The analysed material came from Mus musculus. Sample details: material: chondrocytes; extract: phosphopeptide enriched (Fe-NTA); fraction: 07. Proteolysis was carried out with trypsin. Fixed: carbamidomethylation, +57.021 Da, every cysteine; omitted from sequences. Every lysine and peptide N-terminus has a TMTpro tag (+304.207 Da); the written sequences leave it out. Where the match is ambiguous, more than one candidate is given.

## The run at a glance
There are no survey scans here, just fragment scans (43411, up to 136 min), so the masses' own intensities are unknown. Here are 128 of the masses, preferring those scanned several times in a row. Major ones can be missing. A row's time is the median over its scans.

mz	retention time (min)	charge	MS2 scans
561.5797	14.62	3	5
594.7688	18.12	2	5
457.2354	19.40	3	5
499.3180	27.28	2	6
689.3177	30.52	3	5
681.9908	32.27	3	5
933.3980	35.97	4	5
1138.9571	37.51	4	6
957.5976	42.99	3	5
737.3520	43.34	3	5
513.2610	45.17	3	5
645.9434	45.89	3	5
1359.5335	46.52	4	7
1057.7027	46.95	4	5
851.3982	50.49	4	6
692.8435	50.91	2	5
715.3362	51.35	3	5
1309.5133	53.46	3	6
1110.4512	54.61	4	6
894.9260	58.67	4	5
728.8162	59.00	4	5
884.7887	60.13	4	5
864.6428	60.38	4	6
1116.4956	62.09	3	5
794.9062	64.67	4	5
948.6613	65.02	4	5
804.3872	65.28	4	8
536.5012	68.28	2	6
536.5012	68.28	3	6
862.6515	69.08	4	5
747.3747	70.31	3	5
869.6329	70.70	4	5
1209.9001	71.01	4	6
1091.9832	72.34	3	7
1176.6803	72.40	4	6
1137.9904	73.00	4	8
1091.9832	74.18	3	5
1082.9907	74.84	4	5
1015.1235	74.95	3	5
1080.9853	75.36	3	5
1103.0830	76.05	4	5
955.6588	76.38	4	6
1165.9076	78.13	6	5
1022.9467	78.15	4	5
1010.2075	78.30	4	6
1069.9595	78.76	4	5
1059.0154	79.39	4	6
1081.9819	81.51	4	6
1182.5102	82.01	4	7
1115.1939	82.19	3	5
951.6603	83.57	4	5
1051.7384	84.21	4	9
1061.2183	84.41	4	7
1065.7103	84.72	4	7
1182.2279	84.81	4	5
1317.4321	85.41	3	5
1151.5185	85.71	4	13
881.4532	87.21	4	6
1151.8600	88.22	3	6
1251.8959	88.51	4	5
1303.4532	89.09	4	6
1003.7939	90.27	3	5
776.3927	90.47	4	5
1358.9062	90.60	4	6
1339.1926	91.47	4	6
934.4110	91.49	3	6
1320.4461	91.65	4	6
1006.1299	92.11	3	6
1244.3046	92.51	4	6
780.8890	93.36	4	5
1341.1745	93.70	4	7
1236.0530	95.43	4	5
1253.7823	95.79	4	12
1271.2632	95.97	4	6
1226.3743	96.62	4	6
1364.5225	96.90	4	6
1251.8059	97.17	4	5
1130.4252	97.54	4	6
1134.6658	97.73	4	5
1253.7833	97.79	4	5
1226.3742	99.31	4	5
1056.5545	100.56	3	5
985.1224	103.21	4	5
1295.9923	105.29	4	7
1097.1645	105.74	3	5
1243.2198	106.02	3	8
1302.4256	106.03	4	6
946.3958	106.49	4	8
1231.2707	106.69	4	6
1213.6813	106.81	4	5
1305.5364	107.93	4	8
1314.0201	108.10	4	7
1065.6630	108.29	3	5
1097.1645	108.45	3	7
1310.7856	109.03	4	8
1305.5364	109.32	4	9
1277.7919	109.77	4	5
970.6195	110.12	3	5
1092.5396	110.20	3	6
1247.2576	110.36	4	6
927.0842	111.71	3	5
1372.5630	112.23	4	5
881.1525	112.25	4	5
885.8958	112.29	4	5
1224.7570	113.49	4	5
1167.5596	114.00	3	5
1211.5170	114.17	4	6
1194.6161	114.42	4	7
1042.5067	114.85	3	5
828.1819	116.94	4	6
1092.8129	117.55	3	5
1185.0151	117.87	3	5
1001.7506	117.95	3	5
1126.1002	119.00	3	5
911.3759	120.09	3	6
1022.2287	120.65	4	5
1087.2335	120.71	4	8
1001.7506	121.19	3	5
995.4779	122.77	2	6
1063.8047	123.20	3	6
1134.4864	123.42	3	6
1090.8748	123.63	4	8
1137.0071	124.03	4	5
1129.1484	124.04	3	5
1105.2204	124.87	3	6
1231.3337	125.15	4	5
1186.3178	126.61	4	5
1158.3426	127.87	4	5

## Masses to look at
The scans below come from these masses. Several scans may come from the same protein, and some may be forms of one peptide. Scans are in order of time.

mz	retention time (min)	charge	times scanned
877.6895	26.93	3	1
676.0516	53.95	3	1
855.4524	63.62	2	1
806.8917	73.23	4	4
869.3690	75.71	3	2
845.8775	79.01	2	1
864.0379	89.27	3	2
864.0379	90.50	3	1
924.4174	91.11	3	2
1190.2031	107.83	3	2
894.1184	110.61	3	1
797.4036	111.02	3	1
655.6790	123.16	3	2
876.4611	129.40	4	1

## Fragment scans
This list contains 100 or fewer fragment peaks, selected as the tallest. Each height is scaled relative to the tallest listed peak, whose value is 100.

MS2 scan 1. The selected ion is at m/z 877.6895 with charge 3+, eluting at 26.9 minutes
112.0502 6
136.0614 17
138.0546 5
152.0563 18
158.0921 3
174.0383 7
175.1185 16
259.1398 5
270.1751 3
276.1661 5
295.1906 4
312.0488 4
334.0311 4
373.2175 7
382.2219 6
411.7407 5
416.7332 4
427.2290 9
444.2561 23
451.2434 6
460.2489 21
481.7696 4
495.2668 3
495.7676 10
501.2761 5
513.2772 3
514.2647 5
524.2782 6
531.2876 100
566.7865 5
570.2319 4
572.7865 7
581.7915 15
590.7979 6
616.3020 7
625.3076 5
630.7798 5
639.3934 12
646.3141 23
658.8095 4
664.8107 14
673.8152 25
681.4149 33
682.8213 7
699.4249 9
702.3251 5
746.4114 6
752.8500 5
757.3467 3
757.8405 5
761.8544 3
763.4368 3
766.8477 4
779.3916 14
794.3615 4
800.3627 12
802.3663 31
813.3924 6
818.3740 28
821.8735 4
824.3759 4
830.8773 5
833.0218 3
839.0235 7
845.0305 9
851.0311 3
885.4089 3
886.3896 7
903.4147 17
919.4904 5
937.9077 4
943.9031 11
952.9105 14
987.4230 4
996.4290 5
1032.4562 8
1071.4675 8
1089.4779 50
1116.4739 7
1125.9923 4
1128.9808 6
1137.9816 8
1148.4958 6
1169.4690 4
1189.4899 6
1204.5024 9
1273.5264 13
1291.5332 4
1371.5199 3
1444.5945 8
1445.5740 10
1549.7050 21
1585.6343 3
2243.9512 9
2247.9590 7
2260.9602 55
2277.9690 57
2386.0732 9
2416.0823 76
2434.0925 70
Fragment annotation: 531.2876 y5; 1089.4779 y10; 646.3141 y6; 444.2561 y4; 460.2489 b6-H3PO4²⁺; 903.4147 y8; 175.1185 y1; 581.7915 b9-H3PO4²⁺; 1273.5264 y12-H3PO4; 495.7676 b7-H3PO4²⁺; 1445.5740 y14-H3PO4; 427.2290 y4-NH3; 1204.5024 y11; 845.0305 prec-H3PO4³⁺; 1444.5945 b11-H3PO4; 1071.4675 b7-NH3; 1032.4562 y9; 373.2175 b4-H2O²⁺; 886.3896 y8-NH3; 746.4114 b4-NH3; 382.2219 b4²⁺; 524.2782 b8-H3PO4²⁺; 259.1398 y2-NH3; 514.2647 y5-NH3; 630.7798 b9²⁺; 276.1661 y2; 919.4904 b6-H3PO4; 416.7332 b5-H3PO4²⁺; 295.1906 b2²⁺; 513.2772 y5-H2O; 158.0921 y1-NH3; 885.4089 y8-H2O; 757.3467 y7-H2O; 763.4368 b4
Candidates, best first:
1. RQSSS[Phospho]SAGDS[Phospho]DGEQEDSPATR (90%)
2. RQSSSS[Phospho]AGDS[Phospho]DGEQEDSPATR (5%)
The doubt is over which residue is modified.
Source protein: N-alpha-acetyltransferase 38, NatC auxiliary subunit (Naa38, Q9D2U5)

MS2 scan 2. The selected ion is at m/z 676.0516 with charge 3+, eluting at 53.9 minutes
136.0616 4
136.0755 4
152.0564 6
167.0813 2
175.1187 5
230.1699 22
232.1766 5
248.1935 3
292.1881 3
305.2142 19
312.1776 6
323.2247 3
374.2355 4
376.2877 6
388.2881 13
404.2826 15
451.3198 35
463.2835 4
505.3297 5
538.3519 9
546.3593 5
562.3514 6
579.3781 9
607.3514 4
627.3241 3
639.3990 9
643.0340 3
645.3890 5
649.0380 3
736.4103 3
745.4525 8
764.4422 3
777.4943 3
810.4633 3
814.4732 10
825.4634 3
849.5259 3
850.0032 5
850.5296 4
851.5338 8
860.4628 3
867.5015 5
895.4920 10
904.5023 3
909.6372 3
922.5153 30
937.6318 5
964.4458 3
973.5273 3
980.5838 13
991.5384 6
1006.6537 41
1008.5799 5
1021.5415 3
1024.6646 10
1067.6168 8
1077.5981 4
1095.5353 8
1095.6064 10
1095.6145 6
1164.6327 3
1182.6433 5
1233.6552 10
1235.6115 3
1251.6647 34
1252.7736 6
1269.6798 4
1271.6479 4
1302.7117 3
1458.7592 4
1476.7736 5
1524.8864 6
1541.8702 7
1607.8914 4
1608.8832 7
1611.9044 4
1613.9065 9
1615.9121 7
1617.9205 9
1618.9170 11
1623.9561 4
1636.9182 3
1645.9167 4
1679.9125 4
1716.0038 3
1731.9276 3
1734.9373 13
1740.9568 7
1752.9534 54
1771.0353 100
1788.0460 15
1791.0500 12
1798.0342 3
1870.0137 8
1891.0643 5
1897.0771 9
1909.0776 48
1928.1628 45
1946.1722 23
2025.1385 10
Fragment annotation: 1006.6537 b4-H3PO4; 451.3198 y1; 922.5153 y6; 305.2142 whole tag; 404.2826 b1; 639.3990 y3; 538.3519 y2; 1524.8864 y9-H3PO4; 991.5384 y7-H3PO4; 376.2877 a1; 505.3297 b2; 645.3890 b7-H3PO4²⁺; 937.6318 b3; 825.4634 y5; 909.6372 a3; 904.5023 y6-H2O
Candidates, best first:
1. VTKS[Phospho]PGETSK (99%)
Source protein: NSFL1 cofactor p47 (Nsfl1c, Q9CZ44)

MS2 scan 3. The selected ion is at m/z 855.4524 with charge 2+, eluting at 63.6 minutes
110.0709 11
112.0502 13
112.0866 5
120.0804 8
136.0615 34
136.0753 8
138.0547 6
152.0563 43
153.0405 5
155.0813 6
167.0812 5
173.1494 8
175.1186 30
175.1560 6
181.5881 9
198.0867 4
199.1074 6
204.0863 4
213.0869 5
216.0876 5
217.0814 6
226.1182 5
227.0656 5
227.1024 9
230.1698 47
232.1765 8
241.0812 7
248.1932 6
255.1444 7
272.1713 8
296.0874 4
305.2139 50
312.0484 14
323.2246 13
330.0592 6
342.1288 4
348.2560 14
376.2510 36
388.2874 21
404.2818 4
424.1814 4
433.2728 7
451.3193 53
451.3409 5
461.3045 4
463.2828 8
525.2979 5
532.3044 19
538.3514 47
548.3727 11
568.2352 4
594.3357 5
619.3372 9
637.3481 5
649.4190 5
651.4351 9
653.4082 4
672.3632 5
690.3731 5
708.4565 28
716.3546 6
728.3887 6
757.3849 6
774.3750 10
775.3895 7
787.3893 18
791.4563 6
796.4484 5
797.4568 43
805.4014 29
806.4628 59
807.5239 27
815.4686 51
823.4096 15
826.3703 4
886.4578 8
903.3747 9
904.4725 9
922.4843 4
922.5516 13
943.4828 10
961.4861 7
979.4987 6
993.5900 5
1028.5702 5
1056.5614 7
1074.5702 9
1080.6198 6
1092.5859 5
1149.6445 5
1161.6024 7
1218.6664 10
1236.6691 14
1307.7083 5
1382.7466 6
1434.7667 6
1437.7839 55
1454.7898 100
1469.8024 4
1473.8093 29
Fragment annotation: 806.4628 prec-H3PO4²⁺; 451.3193 y1; 305.2139 whole tag; 538.3514 y2; 376.2510 b1; 805.4014 b6-H3PO4; 708.4565 y4; 807.5239 y5; 532.3044 b3-H3PO4; 348.2560 a1; 1236.6691 y10-H3PO4; 922.5516 y6; 904.4725 b7-H3PO4; 651.4351 y3; 1074.5702 b9-H3PO4; 619.3372 b4-H3PO4; 903.3747 b6; 463.2828 b2; 961.4861 b8-H3PO4; 1161.6024 b10-H3PO4; 1080.6198 y8; 1149.6445 y9-H3PO4; 690.3731 b5-H3PO4; 993.5900 y7
Candidates, best first:
1. ASS[Phospho]SADVGISK (95%)
2. ASSS[Phospho]ADVGISK (5%)
The doubt is over which residue is modified.
Source protein: Erbin (Erbin, Q80TH2)

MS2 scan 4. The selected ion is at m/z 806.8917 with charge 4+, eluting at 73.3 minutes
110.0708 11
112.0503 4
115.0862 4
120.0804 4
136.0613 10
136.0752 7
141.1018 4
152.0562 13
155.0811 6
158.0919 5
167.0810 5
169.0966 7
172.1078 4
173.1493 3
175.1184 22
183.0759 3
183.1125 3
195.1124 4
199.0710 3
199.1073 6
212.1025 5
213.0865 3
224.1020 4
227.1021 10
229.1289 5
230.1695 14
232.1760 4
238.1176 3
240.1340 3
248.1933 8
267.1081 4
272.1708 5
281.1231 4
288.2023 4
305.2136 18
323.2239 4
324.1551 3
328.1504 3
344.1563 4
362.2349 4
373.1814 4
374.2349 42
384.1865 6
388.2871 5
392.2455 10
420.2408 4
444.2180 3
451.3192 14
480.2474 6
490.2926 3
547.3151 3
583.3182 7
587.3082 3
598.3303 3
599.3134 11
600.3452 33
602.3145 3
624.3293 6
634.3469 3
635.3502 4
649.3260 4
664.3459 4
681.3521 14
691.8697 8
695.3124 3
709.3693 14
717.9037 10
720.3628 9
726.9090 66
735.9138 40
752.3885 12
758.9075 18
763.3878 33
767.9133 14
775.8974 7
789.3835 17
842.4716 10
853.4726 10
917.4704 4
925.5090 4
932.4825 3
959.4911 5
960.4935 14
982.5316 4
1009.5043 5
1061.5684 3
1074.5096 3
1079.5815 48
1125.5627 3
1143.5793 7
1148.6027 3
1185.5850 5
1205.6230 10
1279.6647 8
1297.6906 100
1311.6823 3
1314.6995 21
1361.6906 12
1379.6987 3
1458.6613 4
Fragment annotation: 763.3878 b5; 175.1184 y1; 305.2136 whole tag; 599.3134 y5; 480.2474 y9-H3PO4²⁺; 959.4911 y9-H3PO4; 1185.5850 y11-H3PO4; 158.0919 y1-NH3; 362.2349 b1; 547.3151 b3; 490.2926 b2; 634.3469 b4
Candidates, best first:
1. GQGSEPAAITGGQVGPETPEPPPS[Phospho]PPETR (85%)
Source protein: EH domain-binding protein 1-like protein 1 (Ehbp1l1, Q99MS7)

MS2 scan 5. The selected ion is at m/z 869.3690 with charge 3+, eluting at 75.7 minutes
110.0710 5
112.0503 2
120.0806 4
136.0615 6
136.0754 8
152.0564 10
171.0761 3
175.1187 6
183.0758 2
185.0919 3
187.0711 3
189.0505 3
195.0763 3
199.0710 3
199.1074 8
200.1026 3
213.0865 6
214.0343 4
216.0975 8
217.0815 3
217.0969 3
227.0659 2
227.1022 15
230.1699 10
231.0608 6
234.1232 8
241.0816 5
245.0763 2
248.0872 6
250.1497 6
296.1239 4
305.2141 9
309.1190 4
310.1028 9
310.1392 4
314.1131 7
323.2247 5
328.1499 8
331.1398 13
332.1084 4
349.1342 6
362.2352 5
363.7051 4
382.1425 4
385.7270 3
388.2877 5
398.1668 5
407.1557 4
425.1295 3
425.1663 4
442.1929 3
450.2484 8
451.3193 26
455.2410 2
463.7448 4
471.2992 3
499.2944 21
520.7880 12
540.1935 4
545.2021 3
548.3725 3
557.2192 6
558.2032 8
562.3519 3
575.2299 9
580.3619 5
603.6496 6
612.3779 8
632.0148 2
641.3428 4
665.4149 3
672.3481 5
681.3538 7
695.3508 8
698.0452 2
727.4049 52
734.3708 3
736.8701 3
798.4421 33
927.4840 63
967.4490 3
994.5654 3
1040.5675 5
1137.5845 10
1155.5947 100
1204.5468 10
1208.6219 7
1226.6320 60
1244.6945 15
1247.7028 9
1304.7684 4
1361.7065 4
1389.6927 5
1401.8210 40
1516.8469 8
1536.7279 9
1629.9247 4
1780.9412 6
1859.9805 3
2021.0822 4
Fragment annotation: 1155.5947 b8; 927.4840 b6; 1226.6320 b9; 727.4049 b4; 798.4421 b5; 499.2944 b2; 227.1022 PE internal; 520.7880 b7²⁺; 1137.5845 b8-H2O; 575.2299 y5; 305.2141 whole tag; 1536.7279 b11; 558.2032 y5-NH3; 612.3779 b3; 136.0754 Imm-Y; 695.3508 b10²⁺; 328.1499 PET internal; 216.0975 TN internal; 199.1074 PE-CO internal; 1208.6219 b9-H2O; 557.2192 y5-H2O; 349.1342 y3; 250.1497 b2²⁺; 213.0865 DP internal; 231.0608 y2-NH3; 248.0872 y2; 1040.5675 b7; 362.2352 b1; 110.0710 Imm-H; 1389.6927 b10; 332.1084 y3-NH3; 382.1425 AYM[Oxidation] internal; 310.1392 PET-H2O internal; 1361.7065 a10; 471.2992 a2; 442.1929 PETN internal; 967.4490 b15-H3PO4²⁺; 200.1026 AQ internal; 187.0711 DA internal; 185.0919 DP-CO internal; 455.2410 b6-H2O²⁺
Candidates, best first:
1. GHLDAELDAYM[Oxidation]AQT[Phospho]DPETND (99%)
Source protein: Chromatin target of PRMT1 protein (Chtop, Q9CY57)

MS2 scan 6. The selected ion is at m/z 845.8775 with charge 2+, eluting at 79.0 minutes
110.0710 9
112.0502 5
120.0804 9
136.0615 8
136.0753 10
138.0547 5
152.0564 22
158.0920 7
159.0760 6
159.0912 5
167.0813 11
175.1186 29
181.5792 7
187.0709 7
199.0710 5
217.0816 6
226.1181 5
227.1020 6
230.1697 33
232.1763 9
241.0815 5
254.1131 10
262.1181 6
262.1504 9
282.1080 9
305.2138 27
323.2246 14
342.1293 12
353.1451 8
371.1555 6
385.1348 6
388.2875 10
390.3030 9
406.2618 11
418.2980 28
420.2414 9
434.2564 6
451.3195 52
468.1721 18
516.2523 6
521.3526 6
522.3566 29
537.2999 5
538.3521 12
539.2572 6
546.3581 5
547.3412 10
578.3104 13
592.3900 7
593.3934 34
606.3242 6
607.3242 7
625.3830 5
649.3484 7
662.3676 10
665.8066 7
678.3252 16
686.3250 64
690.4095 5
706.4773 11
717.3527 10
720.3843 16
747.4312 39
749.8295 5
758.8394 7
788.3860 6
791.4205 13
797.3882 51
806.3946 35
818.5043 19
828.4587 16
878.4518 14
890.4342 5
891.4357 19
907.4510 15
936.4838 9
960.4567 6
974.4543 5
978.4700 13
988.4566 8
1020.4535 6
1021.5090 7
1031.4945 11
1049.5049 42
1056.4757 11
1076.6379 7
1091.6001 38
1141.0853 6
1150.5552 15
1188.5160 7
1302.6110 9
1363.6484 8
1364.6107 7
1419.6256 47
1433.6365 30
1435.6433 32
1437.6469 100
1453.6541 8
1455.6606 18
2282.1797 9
Fragment annotation: 686.3250 y5; 175.1186 y1; 305.2138 whole tag; 907.4510 b6-H3PO4; 1056.4757 y9-H3PO4; 406.2618 b1; 136.0753 Imm-Y; 262.1504 y2; 120.0804 Imm-F; 158.0920 y1-NH3; 539.2572 y4; 606.3242 b3-H3PO4; 537.2999 b2
Candidates, best first:
1. TMS[Phospho]VSDFNYSR (70%)
2. TMSVS[Phospho]DFNYSR (20%)
The doubt is over which residue is modified.
Source protein: Erbin (Erbin, Q80TH2)

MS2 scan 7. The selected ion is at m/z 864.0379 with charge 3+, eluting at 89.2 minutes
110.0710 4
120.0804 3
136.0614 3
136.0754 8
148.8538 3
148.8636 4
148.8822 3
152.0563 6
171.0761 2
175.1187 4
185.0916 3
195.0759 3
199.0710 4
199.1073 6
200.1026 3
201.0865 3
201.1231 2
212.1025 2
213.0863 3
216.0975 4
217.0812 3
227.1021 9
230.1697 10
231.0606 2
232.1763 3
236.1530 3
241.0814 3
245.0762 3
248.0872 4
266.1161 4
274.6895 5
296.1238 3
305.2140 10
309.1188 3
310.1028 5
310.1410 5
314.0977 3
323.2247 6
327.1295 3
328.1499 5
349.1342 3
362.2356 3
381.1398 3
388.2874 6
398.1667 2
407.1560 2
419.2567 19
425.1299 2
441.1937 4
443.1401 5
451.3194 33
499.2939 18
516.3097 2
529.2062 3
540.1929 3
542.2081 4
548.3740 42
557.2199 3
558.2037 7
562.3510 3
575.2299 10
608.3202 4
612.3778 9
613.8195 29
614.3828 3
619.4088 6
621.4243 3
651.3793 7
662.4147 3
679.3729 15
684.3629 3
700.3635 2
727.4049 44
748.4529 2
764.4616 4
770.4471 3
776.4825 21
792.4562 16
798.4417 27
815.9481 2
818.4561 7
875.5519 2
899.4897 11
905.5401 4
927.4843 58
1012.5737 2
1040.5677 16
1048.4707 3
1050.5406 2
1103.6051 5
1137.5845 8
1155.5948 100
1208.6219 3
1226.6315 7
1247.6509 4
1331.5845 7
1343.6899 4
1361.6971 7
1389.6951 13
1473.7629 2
Relative to scan 5, this peptide measures about 15.99 Da lighter. Recurring here: scan 5's b6, b7, b8, b9, b10, y2, y3 and y5.
Fragment annotation: 1155.5948 b8; 927.4843 b6; 727.4049 b4; 613.8195 b9²⁺; 798.4417 b5; 499.2939 b2; 1040.5677 b7; 1389.6951 b10; 899.4897 a6; 305.2140 whole tag; 575.2299 y5; 612.3778 b3; 227.1021 PE internal; 1137.5845 b8-H2O; 136.0754 Imm-Y; 1226.6315 b9; 1361.6971 a10; 558.2037 y5-NH3; 199.1073 PE-CO internal; 310.1410 PET-H2O internal; 328.1499 PET internal; 248.0872 y2; 216.0975 TN internal; 110.0710 Imm-H; 349.1342 y3; 557.2199 y5-H2O; 1208.6219 b9-H2O; 362.2356 b1; 200.1026 AQ internal; 770.4471 a5; 213.0863 DP internal; 201.0865 AE internal; 185.0916 DP-CO internal; 1012.5737 a7; 231.0606 y2-NH3
Candidates, best first:
1. GHLDAELDAYMAQT[Phospho]DPETND (98%)
Source protein: Chromatin target of PRMT1 protein (Chtop, Q9CY57)

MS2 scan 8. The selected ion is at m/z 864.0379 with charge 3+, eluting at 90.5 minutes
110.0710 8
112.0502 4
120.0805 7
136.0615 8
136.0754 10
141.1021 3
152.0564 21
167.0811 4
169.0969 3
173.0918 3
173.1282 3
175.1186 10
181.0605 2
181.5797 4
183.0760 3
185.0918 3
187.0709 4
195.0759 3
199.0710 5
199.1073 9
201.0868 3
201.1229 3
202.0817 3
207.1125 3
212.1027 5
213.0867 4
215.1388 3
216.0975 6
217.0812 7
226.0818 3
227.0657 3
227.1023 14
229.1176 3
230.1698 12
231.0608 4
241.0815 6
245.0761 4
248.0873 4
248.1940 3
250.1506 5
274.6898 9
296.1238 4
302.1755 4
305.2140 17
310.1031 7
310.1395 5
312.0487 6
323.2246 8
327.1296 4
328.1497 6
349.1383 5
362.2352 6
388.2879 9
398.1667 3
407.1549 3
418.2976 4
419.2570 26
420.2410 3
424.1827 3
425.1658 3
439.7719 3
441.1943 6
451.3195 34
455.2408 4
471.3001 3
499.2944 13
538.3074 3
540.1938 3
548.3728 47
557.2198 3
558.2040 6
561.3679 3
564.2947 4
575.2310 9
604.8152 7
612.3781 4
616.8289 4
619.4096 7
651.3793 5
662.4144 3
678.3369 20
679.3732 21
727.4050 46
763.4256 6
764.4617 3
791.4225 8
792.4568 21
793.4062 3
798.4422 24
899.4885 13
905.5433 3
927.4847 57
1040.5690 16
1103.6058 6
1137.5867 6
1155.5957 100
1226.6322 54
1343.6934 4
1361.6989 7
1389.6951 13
Same precursor as scan 7. Shared peaks include scan 7's b6, b7, b8, b9, b10, y2, y3 and y5.
Fragment annotation: 1155.5957 b8; 927.4847 b6; 1226.6322 b9; 727.4050 b4; 798.4422 b5; 305.2140 whole tag; 1040.5690 b7; 227.1023 PE internal; 899.4885 a6; 1389.6951 b10; 499.2944 b2; 136.0754 Imm-Y; 199.1073 PE-CO internal; 575.2310 y5; 110.0710 Imm-H; 1361.6989 a10; 604.8152 b9-H2O²⁺; 328.1497 PET internal; 1137.5867 b8-H2O; 362.2352 b1; 216.0975 TN internal; 558.2040 y5-NH3; 250.1506 b2²⁺; 349.1383 y3; 310.1395 PET-H2O internal; 231.0608 y2-NH3; 248.0873 y2; 612.3781 b3; 187.0709 DA internal; 455.2408 b6-H2O²⁺; 213.0867 DP internal; 229.1176 LD internal; 201.0868 AE internal; 471.3001 a2; 201.1229 LD-CO internal; 557.2198 y5-H2O; 185.0918 DP-CO internal; 183.0760 AE-H2O internal; 173.0918 AE-CO internal
Candidates, best first:
1. GHLDAELDAYMAQT[Phospho]DPETND (98%)
Source protein: Chromatin target of PRMT1 protein (Chtop, Q9CY57)

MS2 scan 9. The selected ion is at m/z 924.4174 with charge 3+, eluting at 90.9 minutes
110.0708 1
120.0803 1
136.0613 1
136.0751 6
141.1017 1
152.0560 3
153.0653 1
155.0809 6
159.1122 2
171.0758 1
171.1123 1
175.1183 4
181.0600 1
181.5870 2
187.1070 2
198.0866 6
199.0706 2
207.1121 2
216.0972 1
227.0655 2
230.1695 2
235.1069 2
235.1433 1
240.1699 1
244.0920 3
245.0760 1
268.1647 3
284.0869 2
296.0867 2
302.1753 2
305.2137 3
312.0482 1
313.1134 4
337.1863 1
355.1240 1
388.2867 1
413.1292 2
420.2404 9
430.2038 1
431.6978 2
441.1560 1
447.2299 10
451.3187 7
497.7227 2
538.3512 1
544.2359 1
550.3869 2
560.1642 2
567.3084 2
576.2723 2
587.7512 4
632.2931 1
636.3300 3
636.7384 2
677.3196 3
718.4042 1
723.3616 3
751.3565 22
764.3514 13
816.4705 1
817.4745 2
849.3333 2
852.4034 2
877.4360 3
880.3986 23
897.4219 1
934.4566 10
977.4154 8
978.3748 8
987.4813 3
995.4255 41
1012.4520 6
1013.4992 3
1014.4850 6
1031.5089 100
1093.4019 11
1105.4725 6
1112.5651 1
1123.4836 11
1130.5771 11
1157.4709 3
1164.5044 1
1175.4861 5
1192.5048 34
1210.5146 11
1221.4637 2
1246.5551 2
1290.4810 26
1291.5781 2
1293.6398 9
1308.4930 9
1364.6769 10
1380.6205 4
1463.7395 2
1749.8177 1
Fragment annotation: 1031.5089 y10; 995.4255 b6-H3PO4; 1290.4810 b8-H2O; 880.3986 b5-H3PO4; 751.3565 b4-H3PO4; 764.3514 y7; 1093.4019 b6; 1210.5146 b8-H3PO4; 1130.5771 y11; 1123.4836 b7-H3PO4; 1364.6769 y13; 447.2299 y4; 934.4566 y9; 420.2404 b1; 1308.4930 b8; 1293.6398 y12; 978.3748 b5; 136.0751 Imm-Y; 1014.4850 y10-NH3; 155.0809 PG internal; 198.0866 QS-H2O internal; 1380.6205 b10-H3PO4; 175.1183 y1; 677.3196 y6; 877.4360 y8; 244.0920 DQ internal; 636.3300 b3-H3PO4; 305.2137 whole tag; 1013.4992 y10-H2O; 268.1647 PGI internal; 849.3333 b4; 1221.4637 b7; 576.2723 y5; 567.3084 b2; 207.1121 AY-CO internal; 1463.7395 y14; 235.1069 AY internal; 187.1070 SV internal; 159.1122 SV-CO internal; 227.0655 DE-H2O internal; 245.0760 DE internal; 1112.5651 y11-H2O; 120.0803 Imm-F; 216.0972 QS internal; 171.1123 VA internal; 430.2038 y4-NH3
Candidates, best first:
1. DFS[Phospho]DEDQSVAYVPGISTEGNTR (99%)
Source protein: Protein hinderin (Kiaa1328, Q6NZK5)

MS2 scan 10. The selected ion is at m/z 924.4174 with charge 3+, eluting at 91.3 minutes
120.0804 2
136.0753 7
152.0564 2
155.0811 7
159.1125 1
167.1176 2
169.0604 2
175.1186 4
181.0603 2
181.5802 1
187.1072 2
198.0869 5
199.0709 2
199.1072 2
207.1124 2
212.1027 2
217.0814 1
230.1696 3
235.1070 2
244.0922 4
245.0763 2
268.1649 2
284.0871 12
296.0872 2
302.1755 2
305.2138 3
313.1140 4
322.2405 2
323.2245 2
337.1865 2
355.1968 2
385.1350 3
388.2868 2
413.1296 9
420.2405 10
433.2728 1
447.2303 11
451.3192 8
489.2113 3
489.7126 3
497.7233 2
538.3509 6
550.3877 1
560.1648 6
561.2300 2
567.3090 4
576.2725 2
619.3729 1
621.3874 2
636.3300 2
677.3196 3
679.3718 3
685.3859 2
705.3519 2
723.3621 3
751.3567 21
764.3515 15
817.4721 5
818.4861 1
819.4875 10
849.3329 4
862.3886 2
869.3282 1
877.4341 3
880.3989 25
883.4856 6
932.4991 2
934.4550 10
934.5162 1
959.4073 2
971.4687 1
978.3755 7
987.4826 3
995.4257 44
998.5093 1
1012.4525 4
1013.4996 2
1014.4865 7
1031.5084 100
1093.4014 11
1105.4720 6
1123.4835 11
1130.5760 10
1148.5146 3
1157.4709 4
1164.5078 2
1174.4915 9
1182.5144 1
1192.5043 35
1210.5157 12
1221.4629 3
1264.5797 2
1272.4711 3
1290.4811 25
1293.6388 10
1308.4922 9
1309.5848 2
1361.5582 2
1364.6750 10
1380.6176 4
Same precursor as scan 9 and at about the same time. Recurring here: that scan's y6, y7, y8, y9, y10, y11, y12 and y13.
Fragment annotation: 1031.5084 y10; 995.4257 b6-H3PO4; 1290.4811 b8-H2O; 880.3989 b5-H3PO4; 751.3567 b4-H3PO4; 764.3515 y7; 1210.5157 b8-H3PO4; 1093.4014 b6; 1123.4835 b7-H3PO4; 447.2303 y4; 1364.6750 y13; 1130.5760 y11; 420.2405 b1; 934.4550 y9; 1293.6388 y12; 1308.4922 b8; 136.0753 Imm-Y; 1014.4865 y10-NH3; 978.3755 b5; 155.0811 PG internal; 567.3090 b2; 849.3329 b4; 1380.6176 b10-H3PO4; 244.0922 DQ internal; 175.1186 y1; 677.3196 y6; 877.4341 y8; 305.2138 whole tag; 1221.4629 b7; 207.1124 AY-CO internal; 245.0763 DE internal; 576.2725 y5; 1013.4996 y10-H2O; 268.1649 PGI internal; 636.3300 b3-H3PO4; 187.1072 SV internal; 120.0804 Imm-F; 355.1968 PGIS internal; 235.1070 AY internal; 1309.5848 b9-H3PO4; 217.0814 DE-CO internal; 159.1125 SV-CO internal
Candidates, best first:
1. DFS[Phospho]DEDQSVAYVPGISTEGNTR (99%)
Source protein: Protein hinderin (Kiaa1328, Q6NZK5)

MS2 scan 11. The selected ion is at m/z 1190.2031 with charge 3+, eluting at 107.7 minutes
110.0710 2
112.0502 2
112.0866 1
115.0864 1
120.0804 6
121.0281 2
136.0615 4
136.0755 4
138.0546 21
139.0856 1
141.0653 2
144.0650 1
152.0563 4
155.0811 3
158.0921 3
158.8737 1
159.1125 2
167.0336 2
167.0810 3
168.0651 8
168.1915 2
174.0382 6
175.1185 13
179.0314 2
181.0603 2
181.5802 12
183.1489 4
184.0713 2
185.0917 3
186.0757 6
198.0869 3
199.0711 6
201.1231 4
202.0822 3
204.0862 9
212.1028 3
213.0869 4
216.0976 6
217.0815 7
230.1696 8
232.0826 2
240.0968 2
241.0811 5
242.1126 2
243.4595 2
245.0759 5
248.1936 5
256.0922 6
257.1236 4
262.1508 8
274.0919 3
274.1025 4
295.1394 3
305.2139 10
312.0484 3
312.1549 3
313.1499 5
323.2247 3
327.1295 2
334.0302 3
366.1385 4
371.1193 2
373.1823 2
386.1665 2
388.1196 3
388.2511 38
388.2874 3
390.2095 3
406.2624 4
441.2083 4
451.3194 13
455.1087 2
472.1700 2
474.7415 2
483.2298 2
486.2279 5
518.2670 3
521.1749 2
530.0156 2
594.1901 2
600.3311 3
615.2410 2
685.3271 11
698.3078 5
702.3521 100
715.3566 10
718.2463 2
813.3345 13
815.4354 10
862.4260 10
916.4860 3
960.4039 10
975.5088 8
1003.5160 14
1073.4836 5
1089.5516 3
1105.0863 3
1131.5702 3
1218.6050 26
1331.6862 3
Fragment annotation: 702.3521 y6; 1218.6050 y11; 1003.5160 y9; 175.1185 y1; 813.3345 b4; 685.3271 y6-NH3; 305.2139 whole tag; 960.4039 b5; 815.4354 y7; 715.3566 b4-H3PO4; 862.4260 b5-H3PO4; 975.5088 b6-H3PO4; 262.1508 y2; 217.0815 DT internal; 120.0804 Imm-F; 199.0711 DT-H2O internal; 256.0922 DTG-H2O internal; 216.0976 SQ internal; 486.2279 b1; 245.0759 DE internal; 1073.4836 b6; 698.3078 b3; 313.1499 PSQ internal; 441.2083 PSQQ internal; 274.1025 DTG internal; 201.1231 IS internal; 213.0869 PD internal; 257.1236 QQ internal; 916.4860 y8; 202.0822 NS internal; 1331.6862 y12; 518.2670 y4; 185.0917 PS internal; 158.0921 y1-NH3; 1089.5516 b7-H3PO4; 600.3311 b3-H3PO4; 390.2095 y3; 295.1394 PSQ-H2O internal; 1131.5702 y10; 198.0869 SQ-H2O internal; 167.0810 PS-H2O internal; 373.1823 y3-NH3; 184.0713 NS-H2O internal; 112.0866 Imm-R-NH3
Candidates, best first:
1. T[Phospho]PDDFLNSVDEMDTGDTISQSTLPSQQSR (99%)
Source protein: Transcriptional coactivator YAP1 (Yap1, P46938)

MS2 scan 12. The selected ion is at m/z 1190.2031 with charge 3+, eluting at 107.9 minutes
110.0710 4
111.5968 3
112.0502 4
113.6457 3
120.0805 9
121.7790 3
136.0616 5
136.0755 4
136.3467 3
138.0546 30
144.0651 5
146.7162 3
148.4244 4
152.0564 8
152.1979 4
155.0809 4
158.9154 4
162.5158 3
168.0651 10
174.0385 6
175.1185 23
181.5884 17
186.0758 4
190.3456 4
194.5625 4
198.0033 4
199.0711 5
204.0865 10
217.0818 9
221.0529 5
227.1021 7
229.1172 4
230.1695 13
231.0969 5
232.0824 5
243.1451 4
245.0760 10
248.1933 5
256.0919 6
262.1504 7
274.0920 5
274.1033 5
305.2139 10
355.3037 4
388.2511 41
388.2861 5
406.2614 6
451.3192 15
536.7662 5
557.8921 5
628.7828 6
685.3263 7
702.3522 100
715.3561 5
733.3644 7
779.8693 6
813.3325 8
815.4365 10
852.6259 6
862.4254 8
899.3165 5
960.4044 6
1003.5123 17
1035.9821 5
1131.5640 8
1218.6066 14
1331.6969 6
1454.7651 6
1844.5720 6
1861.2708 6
Same precursor as scan 11 and at about the same time. Shared peaks include scan 11's y1, y2, y6, y7, y9, y10, y11 and y12.
Fragment annotation: 702.3522 y6; 175.1185 y1; 1003.5123 y9; 1218.6066 y11; 305.2139 whole tag; 815.4365 y7; 120.0805 Imm-F; 813.3325 b4; 1131.5640 y10; 862.4254 b5-H3PO4; 685.3263 y6-NH3; 262.1504 y2; 256.0919 DTG-H2O internal; 960.4044 b5; 1331.6969 y12; 274.1033 DTG internal; 715.3561 b4-H3PO4
Candidates, best first:
1. T[Phospho]PDDFLNSVDEMDTGDTISQSTLPSQQSR (90%)
Source protein: Transcriptional coactivator YAP1 (Yap1, P46938)

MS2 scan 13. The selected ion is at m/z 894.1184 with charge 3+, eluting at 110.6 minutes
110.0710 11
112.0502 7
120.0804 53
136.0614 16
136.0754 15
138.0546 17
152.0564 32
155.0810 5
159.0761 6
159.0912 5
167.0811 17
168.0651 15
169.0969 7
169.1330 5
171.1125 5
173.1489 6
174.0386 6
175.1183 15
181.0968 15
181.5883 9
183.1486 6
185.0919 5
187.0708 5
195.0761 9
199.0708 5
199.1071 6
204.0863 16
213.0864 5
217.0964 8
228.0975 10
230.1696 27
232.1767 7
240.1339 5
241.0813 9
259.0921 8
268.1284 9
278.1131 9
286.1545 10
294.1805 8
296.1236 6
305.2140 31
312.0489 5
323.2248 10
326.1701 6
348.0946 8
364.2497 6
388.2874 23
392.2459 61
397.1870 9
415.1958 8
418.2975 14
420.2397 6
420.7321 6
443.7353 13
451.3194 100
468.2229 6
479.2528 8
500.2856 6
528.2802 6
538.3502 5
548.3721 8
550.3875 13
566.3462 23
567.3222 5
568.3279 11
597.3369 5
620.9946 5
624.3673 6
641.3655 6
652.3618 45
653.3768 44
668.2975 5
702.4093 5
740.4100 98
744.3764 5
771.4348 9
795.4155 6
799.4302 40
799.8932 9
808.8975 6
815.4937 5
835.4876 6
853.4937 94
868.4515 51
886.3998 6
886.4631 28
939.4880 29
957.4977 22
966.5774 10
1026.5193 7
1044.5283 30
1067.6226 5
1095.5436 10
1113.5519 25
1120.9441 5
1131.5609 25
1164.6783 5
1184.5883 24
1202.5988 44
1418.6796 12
Fragment annotation: 451.3194 y1; 740.4100 y4; 853.4937 y5; 392.2459 b1; 120.0804 Imm-F; 868.4515 b5-H2O; 652.3618 b3; 1202.5988 b9; 653.3768 y3; 799.4302 b4; 305.2140 whole tag; 1044.5283 b7; 939.4880 b6-H2O; 886.4631 b5; 1131.5609 b8; 1113.5519 b8-H2O; 1184.5883 b9-H2O; 566.3462 y2; 957.4977 b6; 181.0968 PT-H2O internal; 136.0754 Imm-Y; 1418.6796 b11-H3PO4; 966.5774 y6; 771.4348 a4; 1026.5193 b7-H2O; 364.2497 a1; 835.4876 y5-H2O; 159.0761 SA internal; 199.1071 PT internal; 624.3673 a3; 1164.6783 y8; 1067.6226 y7; 171.1125 PT-CO internal
Candidates, best first:
1. SPYFSASSAFS[Phospho]PTILSSDK (99%)
Source protein: Kinesin-like protein KIF21A (Kif21a, Q9QXL2)

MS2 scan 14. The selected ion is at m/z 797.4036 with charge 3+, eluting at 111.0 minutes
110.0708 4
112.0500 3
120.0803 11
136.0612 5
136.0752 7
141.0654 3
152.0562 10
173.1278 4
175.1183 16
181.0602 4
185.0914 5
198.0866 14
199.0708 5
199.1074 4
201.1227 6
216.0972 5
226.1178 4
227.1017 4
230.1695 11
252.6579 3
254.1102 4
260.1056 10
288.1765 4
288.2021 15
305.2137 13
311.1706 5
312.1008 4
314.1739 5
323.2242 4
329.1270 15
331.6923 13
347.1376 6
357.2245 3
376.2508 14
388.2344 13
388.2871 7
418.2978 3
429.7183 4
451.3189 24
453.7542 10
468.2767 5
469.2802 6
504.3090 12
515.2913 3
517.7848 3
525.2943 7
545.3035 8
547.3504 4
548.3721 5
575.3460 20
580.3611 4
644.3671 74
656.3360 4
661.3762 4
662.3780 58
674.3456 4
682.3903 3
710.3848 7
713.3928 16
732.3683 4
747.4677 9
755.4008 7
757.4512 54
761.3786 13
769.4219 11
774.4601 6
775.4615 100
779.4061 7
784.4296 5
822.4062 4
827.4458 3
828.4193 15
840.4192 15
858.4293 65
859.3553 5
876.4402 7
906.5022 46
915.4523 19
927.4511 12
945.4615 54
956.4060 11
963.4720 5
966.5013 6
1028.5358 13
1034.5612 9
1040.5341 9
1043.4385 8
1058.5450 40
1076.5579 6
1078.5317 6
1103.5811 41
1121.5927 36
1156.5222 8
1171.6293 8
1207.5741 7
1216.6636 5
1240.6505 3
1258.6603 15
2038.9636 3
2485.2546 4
Fragment annotation: 775.4615 b5; 644.3671 b4-H2O; 858.4293 y8-H3PO4; 662.3780 b4; 757.4512 b5-H2O; 945.4615 y9-H3PO4; 906.5022 b6; 1103.5811 b8-H2O; 1058.5450 y10-H3PO4; 1121.5927 b8; 575.3460 b3; 175.1183 y1; 1258.6603 y12-H3PO4; 288.2021 y2; 329.1270 MQS-H2O internal; 376.2508 b1; 198.0866 QS-H2O internal; 305.2137 whole tag; 761.3786 y7-H3PO4; 504.3090 b2; 956.4060 y8; 260.1056 MQ internal; 747.4677 a5; 1034.5612 b7; 1171.6293 y11-H3PO4; 1043.4385 y9; 1156.5222 y10; 545.3035 y5-H3PO4; 201.1227 SL internal; 347.1376 MQS internal; 216.0972 QS internal; 185.0914 SP internal; 1216.6636 b9-H2O; 859.3553 y7; 173.1278 SL-CO internal; 429.7183 y8-H3PO4²⁺; 547.3504 a3; 674.3456 y6-H3PO4; 357.2245 y3-H3PO4
Candidates, best first:
1. AQASLMQSLLSPSETSS[Phospho]LR (60%)
2. AQASLMQSLLSPSETS[Phospho]SLR (20%)
3. AQASLMQSLLSPSET[Phospho]SSLR (15%)
The doubt is over which residue is modified.
Source protein: FERM, RhoGEF and pleckstrin domain protein 2 (Farp2, D3Z4C0)

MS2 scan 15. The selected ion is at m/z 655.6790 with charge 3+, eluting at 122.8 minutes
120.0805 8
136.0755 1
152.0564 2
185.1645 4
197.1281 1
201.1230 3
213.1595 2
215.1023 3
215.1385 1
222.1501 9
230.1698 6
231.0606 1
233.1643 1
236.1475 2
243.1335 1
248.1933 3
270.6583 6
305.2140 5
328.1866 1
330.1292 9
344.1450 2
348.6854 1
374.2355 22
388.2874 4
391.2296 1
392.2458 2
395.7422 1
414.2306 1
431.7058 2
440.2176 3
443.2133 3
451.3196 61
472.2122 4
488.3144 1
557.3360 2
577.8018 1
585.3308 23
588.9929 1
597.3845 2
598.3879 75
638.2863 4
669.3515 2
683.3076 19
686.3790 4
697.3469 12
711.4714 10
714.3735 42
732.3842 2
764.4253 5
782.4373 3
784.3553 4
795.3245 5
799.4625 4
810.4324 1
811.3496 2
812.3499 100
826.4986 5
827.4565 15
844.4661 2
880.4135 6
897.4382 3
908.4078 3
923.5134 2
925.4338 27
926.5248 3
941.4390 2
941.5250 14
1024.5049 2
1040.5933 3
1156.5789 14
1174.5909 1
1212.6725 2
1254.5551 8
Fragment annotation: 812.3499 b4; 598.3879 y2; 451.3196 y1; 714.3735 b4-H3PO4; 925.4338 b5; 585.3308 b3-H3PO4; 683.3076 b3; 827.4565 b5-H3PO4; 941.5250 y5; 1156.5789 b8-H3PO4; 711.4714 y3; 330.1292 VDD internal; 120.0805 Imm-F; 1254.5551 b8; 305.2140 whole tag; 826.4986 y4; 795.3245 b4-NH3; 472.2122 b1; 784.3553 a4; 185.1645 LV-CO internal; 908.4078 b5-NH3; 926.5248 b6-H3PO4; 443.2133 LVDD internal; 897.4382 a5; 215.1023 VD internal; 1040.5933 y6; 923.5134 y5-H2O; 213.1595 LV internal; 1024.5049 b6; 344.1450 DDL internal; 328.1866 LVD internal; 231.0606 DD internal; 215.1385 EL-CO internal; 243.1335 EL internal
Candidates, best first:
1. S[Phospho]PNELVDDLFK (99%)
Source protein: NSFL1 cofactor p47 (Nsfl1c, Q9CZ44)

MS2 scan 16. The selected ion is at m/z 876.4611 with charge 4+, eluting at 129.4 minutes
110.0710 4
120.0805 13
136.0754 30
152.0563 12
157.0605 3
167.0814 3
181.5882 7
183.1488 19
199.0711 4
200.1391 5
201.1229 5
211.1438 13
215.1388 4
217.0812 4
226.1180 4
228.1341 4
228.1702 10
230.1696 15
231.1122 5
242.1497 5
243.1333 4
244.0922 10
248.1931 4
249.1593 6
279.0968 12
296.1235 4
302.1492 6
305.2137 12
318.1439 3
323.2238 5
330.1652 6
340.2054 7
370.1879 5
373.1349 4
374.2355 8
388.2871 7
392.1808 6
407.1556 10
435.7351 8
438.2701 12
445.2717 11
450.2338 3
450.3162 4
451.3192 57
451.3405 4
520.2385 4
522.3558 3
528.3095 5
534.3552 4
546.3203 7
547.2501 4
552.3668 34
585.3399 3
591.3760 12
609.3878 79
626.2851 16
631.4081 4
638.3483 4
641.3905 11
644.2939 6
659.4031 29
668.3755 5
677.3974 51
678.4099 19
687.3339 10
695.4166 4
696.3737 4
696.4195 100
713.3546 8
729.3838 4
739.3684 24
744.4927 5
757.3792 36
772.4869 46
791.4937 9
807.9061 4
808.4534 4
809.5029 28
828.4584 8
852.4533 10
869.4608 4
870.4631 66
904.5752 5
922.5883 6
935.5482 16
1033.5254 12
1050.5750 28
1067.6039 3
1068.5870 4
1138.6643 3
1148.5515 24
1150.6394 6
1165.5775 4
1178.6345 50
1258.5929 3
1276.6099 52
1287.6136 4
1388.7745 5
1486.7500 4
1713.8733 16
Fragment annotation: 696.4195 y4; 609.3878 y3; 870.4631 b5; 451.3192 y1; 1276.6099 b8; 1178.6345 b8-H3PO4; 772.4869 b5-H3PO4; 757.3792 b4; 552.3668 y2; 136.0754 Imm-Y; 659.4031 b4-H3PO4; 1050.5750 b7-H3PO4; 809.5029 y5; 1148.5515 b7; 739.3684 b4-H2O; 183.1488 PL-CO internal; 678.4099 y4-H2O; 626.2851 b3-H2O; 935.5482 b6-H3PO4; 1713.8733 b12; 211.1438 PL internal; 120.0805 Imm-F; 279.0968 YD internal; 1033.5254 b6; 305.2137 whole tag; 591.3760 y3-H2O; 438.2701 PLQV internal; 445.2717 b2-H3PO4; 852.4533 b5-H2O; 244.0922 DQ internal; 407.1556 YDQ internal; 791.4937 y5-H2O; 546.3203 b3-H3PO4; 922.5883 y6; 392.1808 LYD internal; 644.2939 b3; 330.1652 SEL internal; 1388.7745 b10-H3PO4; 200.1391 QV-CO internal; 201.1229 LS internal; 904.5752 y6-H2O; 242.1497 LQ internal; 534.3552 y2-H2O; 226.1180 QP internal; 520.2385 LYDQ internal; 199.0711 SE-H2O internal; 1486.7500 b10; 217.0812 SE internal; 243.1333 EL internal; 729.3838 a4; 228.1341 QV internal; 215.1388 TL internal; 1258.5929 b8-H2O; 1138.6643 y8; 585.3399 PLQVF internal
Candidates, best first:
1. S[Phospho]ATLLYDQPLQVFTAASSSSELLSGTK (99%)
Source protein: Erbin (Erbin, Q80TH2)

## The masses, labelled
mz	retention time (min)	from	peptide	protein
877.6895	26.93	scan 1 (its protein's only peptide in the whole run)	RQSSS[Phospho]SAGDS[Phospho]DGEQEDSPATR (site uncertain)	Naa38 (rests on one peptide)
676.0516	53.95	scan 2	VTKS[Phospho]PGETSK	Nsfl1c
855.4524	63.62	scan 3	ASS[Phospho]SADVGISK (site uncertain)	Erbin
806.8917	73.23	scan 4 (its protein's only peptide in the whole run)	GQGSEPAAITGGQVGPETPEPPPS[Phospho]PPETR	Ehbp1l1 (rests on one peptide)
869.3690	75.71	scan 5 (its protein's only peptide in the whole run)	GHLDAELDAYM[Oxidation]AQT[Phospho]DPETND	Chtop (rests on one peptide)
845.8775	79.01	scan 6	TMS[Phospho]VSDFNYSR (site uncertain)	Erbin
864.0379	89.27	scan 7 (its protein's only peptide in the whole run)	GHLDAELDAYMAQT[Phospho]DPETND	Chtop (rests on one peptide)
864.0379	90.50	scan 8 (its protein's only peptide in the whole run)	GHLDAELDAYMAQT[Phospho]DPETND	Chtop (rests on one peptide)
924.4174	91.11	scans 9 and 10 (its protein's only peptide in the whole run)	DFS[Phospho]DEDQSVAYVPGISTEGNTR	Kiaa1328 (rests on one peptide)
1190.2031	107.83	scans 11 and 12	T[Phospho]PDDFLNSVDEMDTGDTISQSTLPSQQSR	Yap1
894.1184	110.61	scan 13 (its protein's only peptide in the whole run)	SPYFSASSAFS[Phospho]PTILSSDK	Kif21a (rests on one peptide)
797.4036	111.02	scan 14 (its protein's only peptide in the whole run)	AQASLMQSLLSPSETSS[Phospho]LR (site uncertain)	Farp2 (rests on one peptide)
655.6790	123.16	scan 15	S[Phospho]PNELVDDLFK	Nsfl1c
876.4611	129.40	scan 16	S[Phospho]ATLLYDQPLQVFTAASSSSELLSGTK	Erbin

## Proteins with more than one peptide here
- Scans 2 and 15: 2 peptides of NSFL1 cofactor p47 (Nsfl1c, Q9CZ44). These scans cover residues 114-124 and 137-146 of its 370 residues.
- Scans 3, 6 and 16: 3 peptides of Erbin (Erbin, Q80TH2). These scans cover residues 838-848, 912-938 and 1148-1158 of its 1402 residues.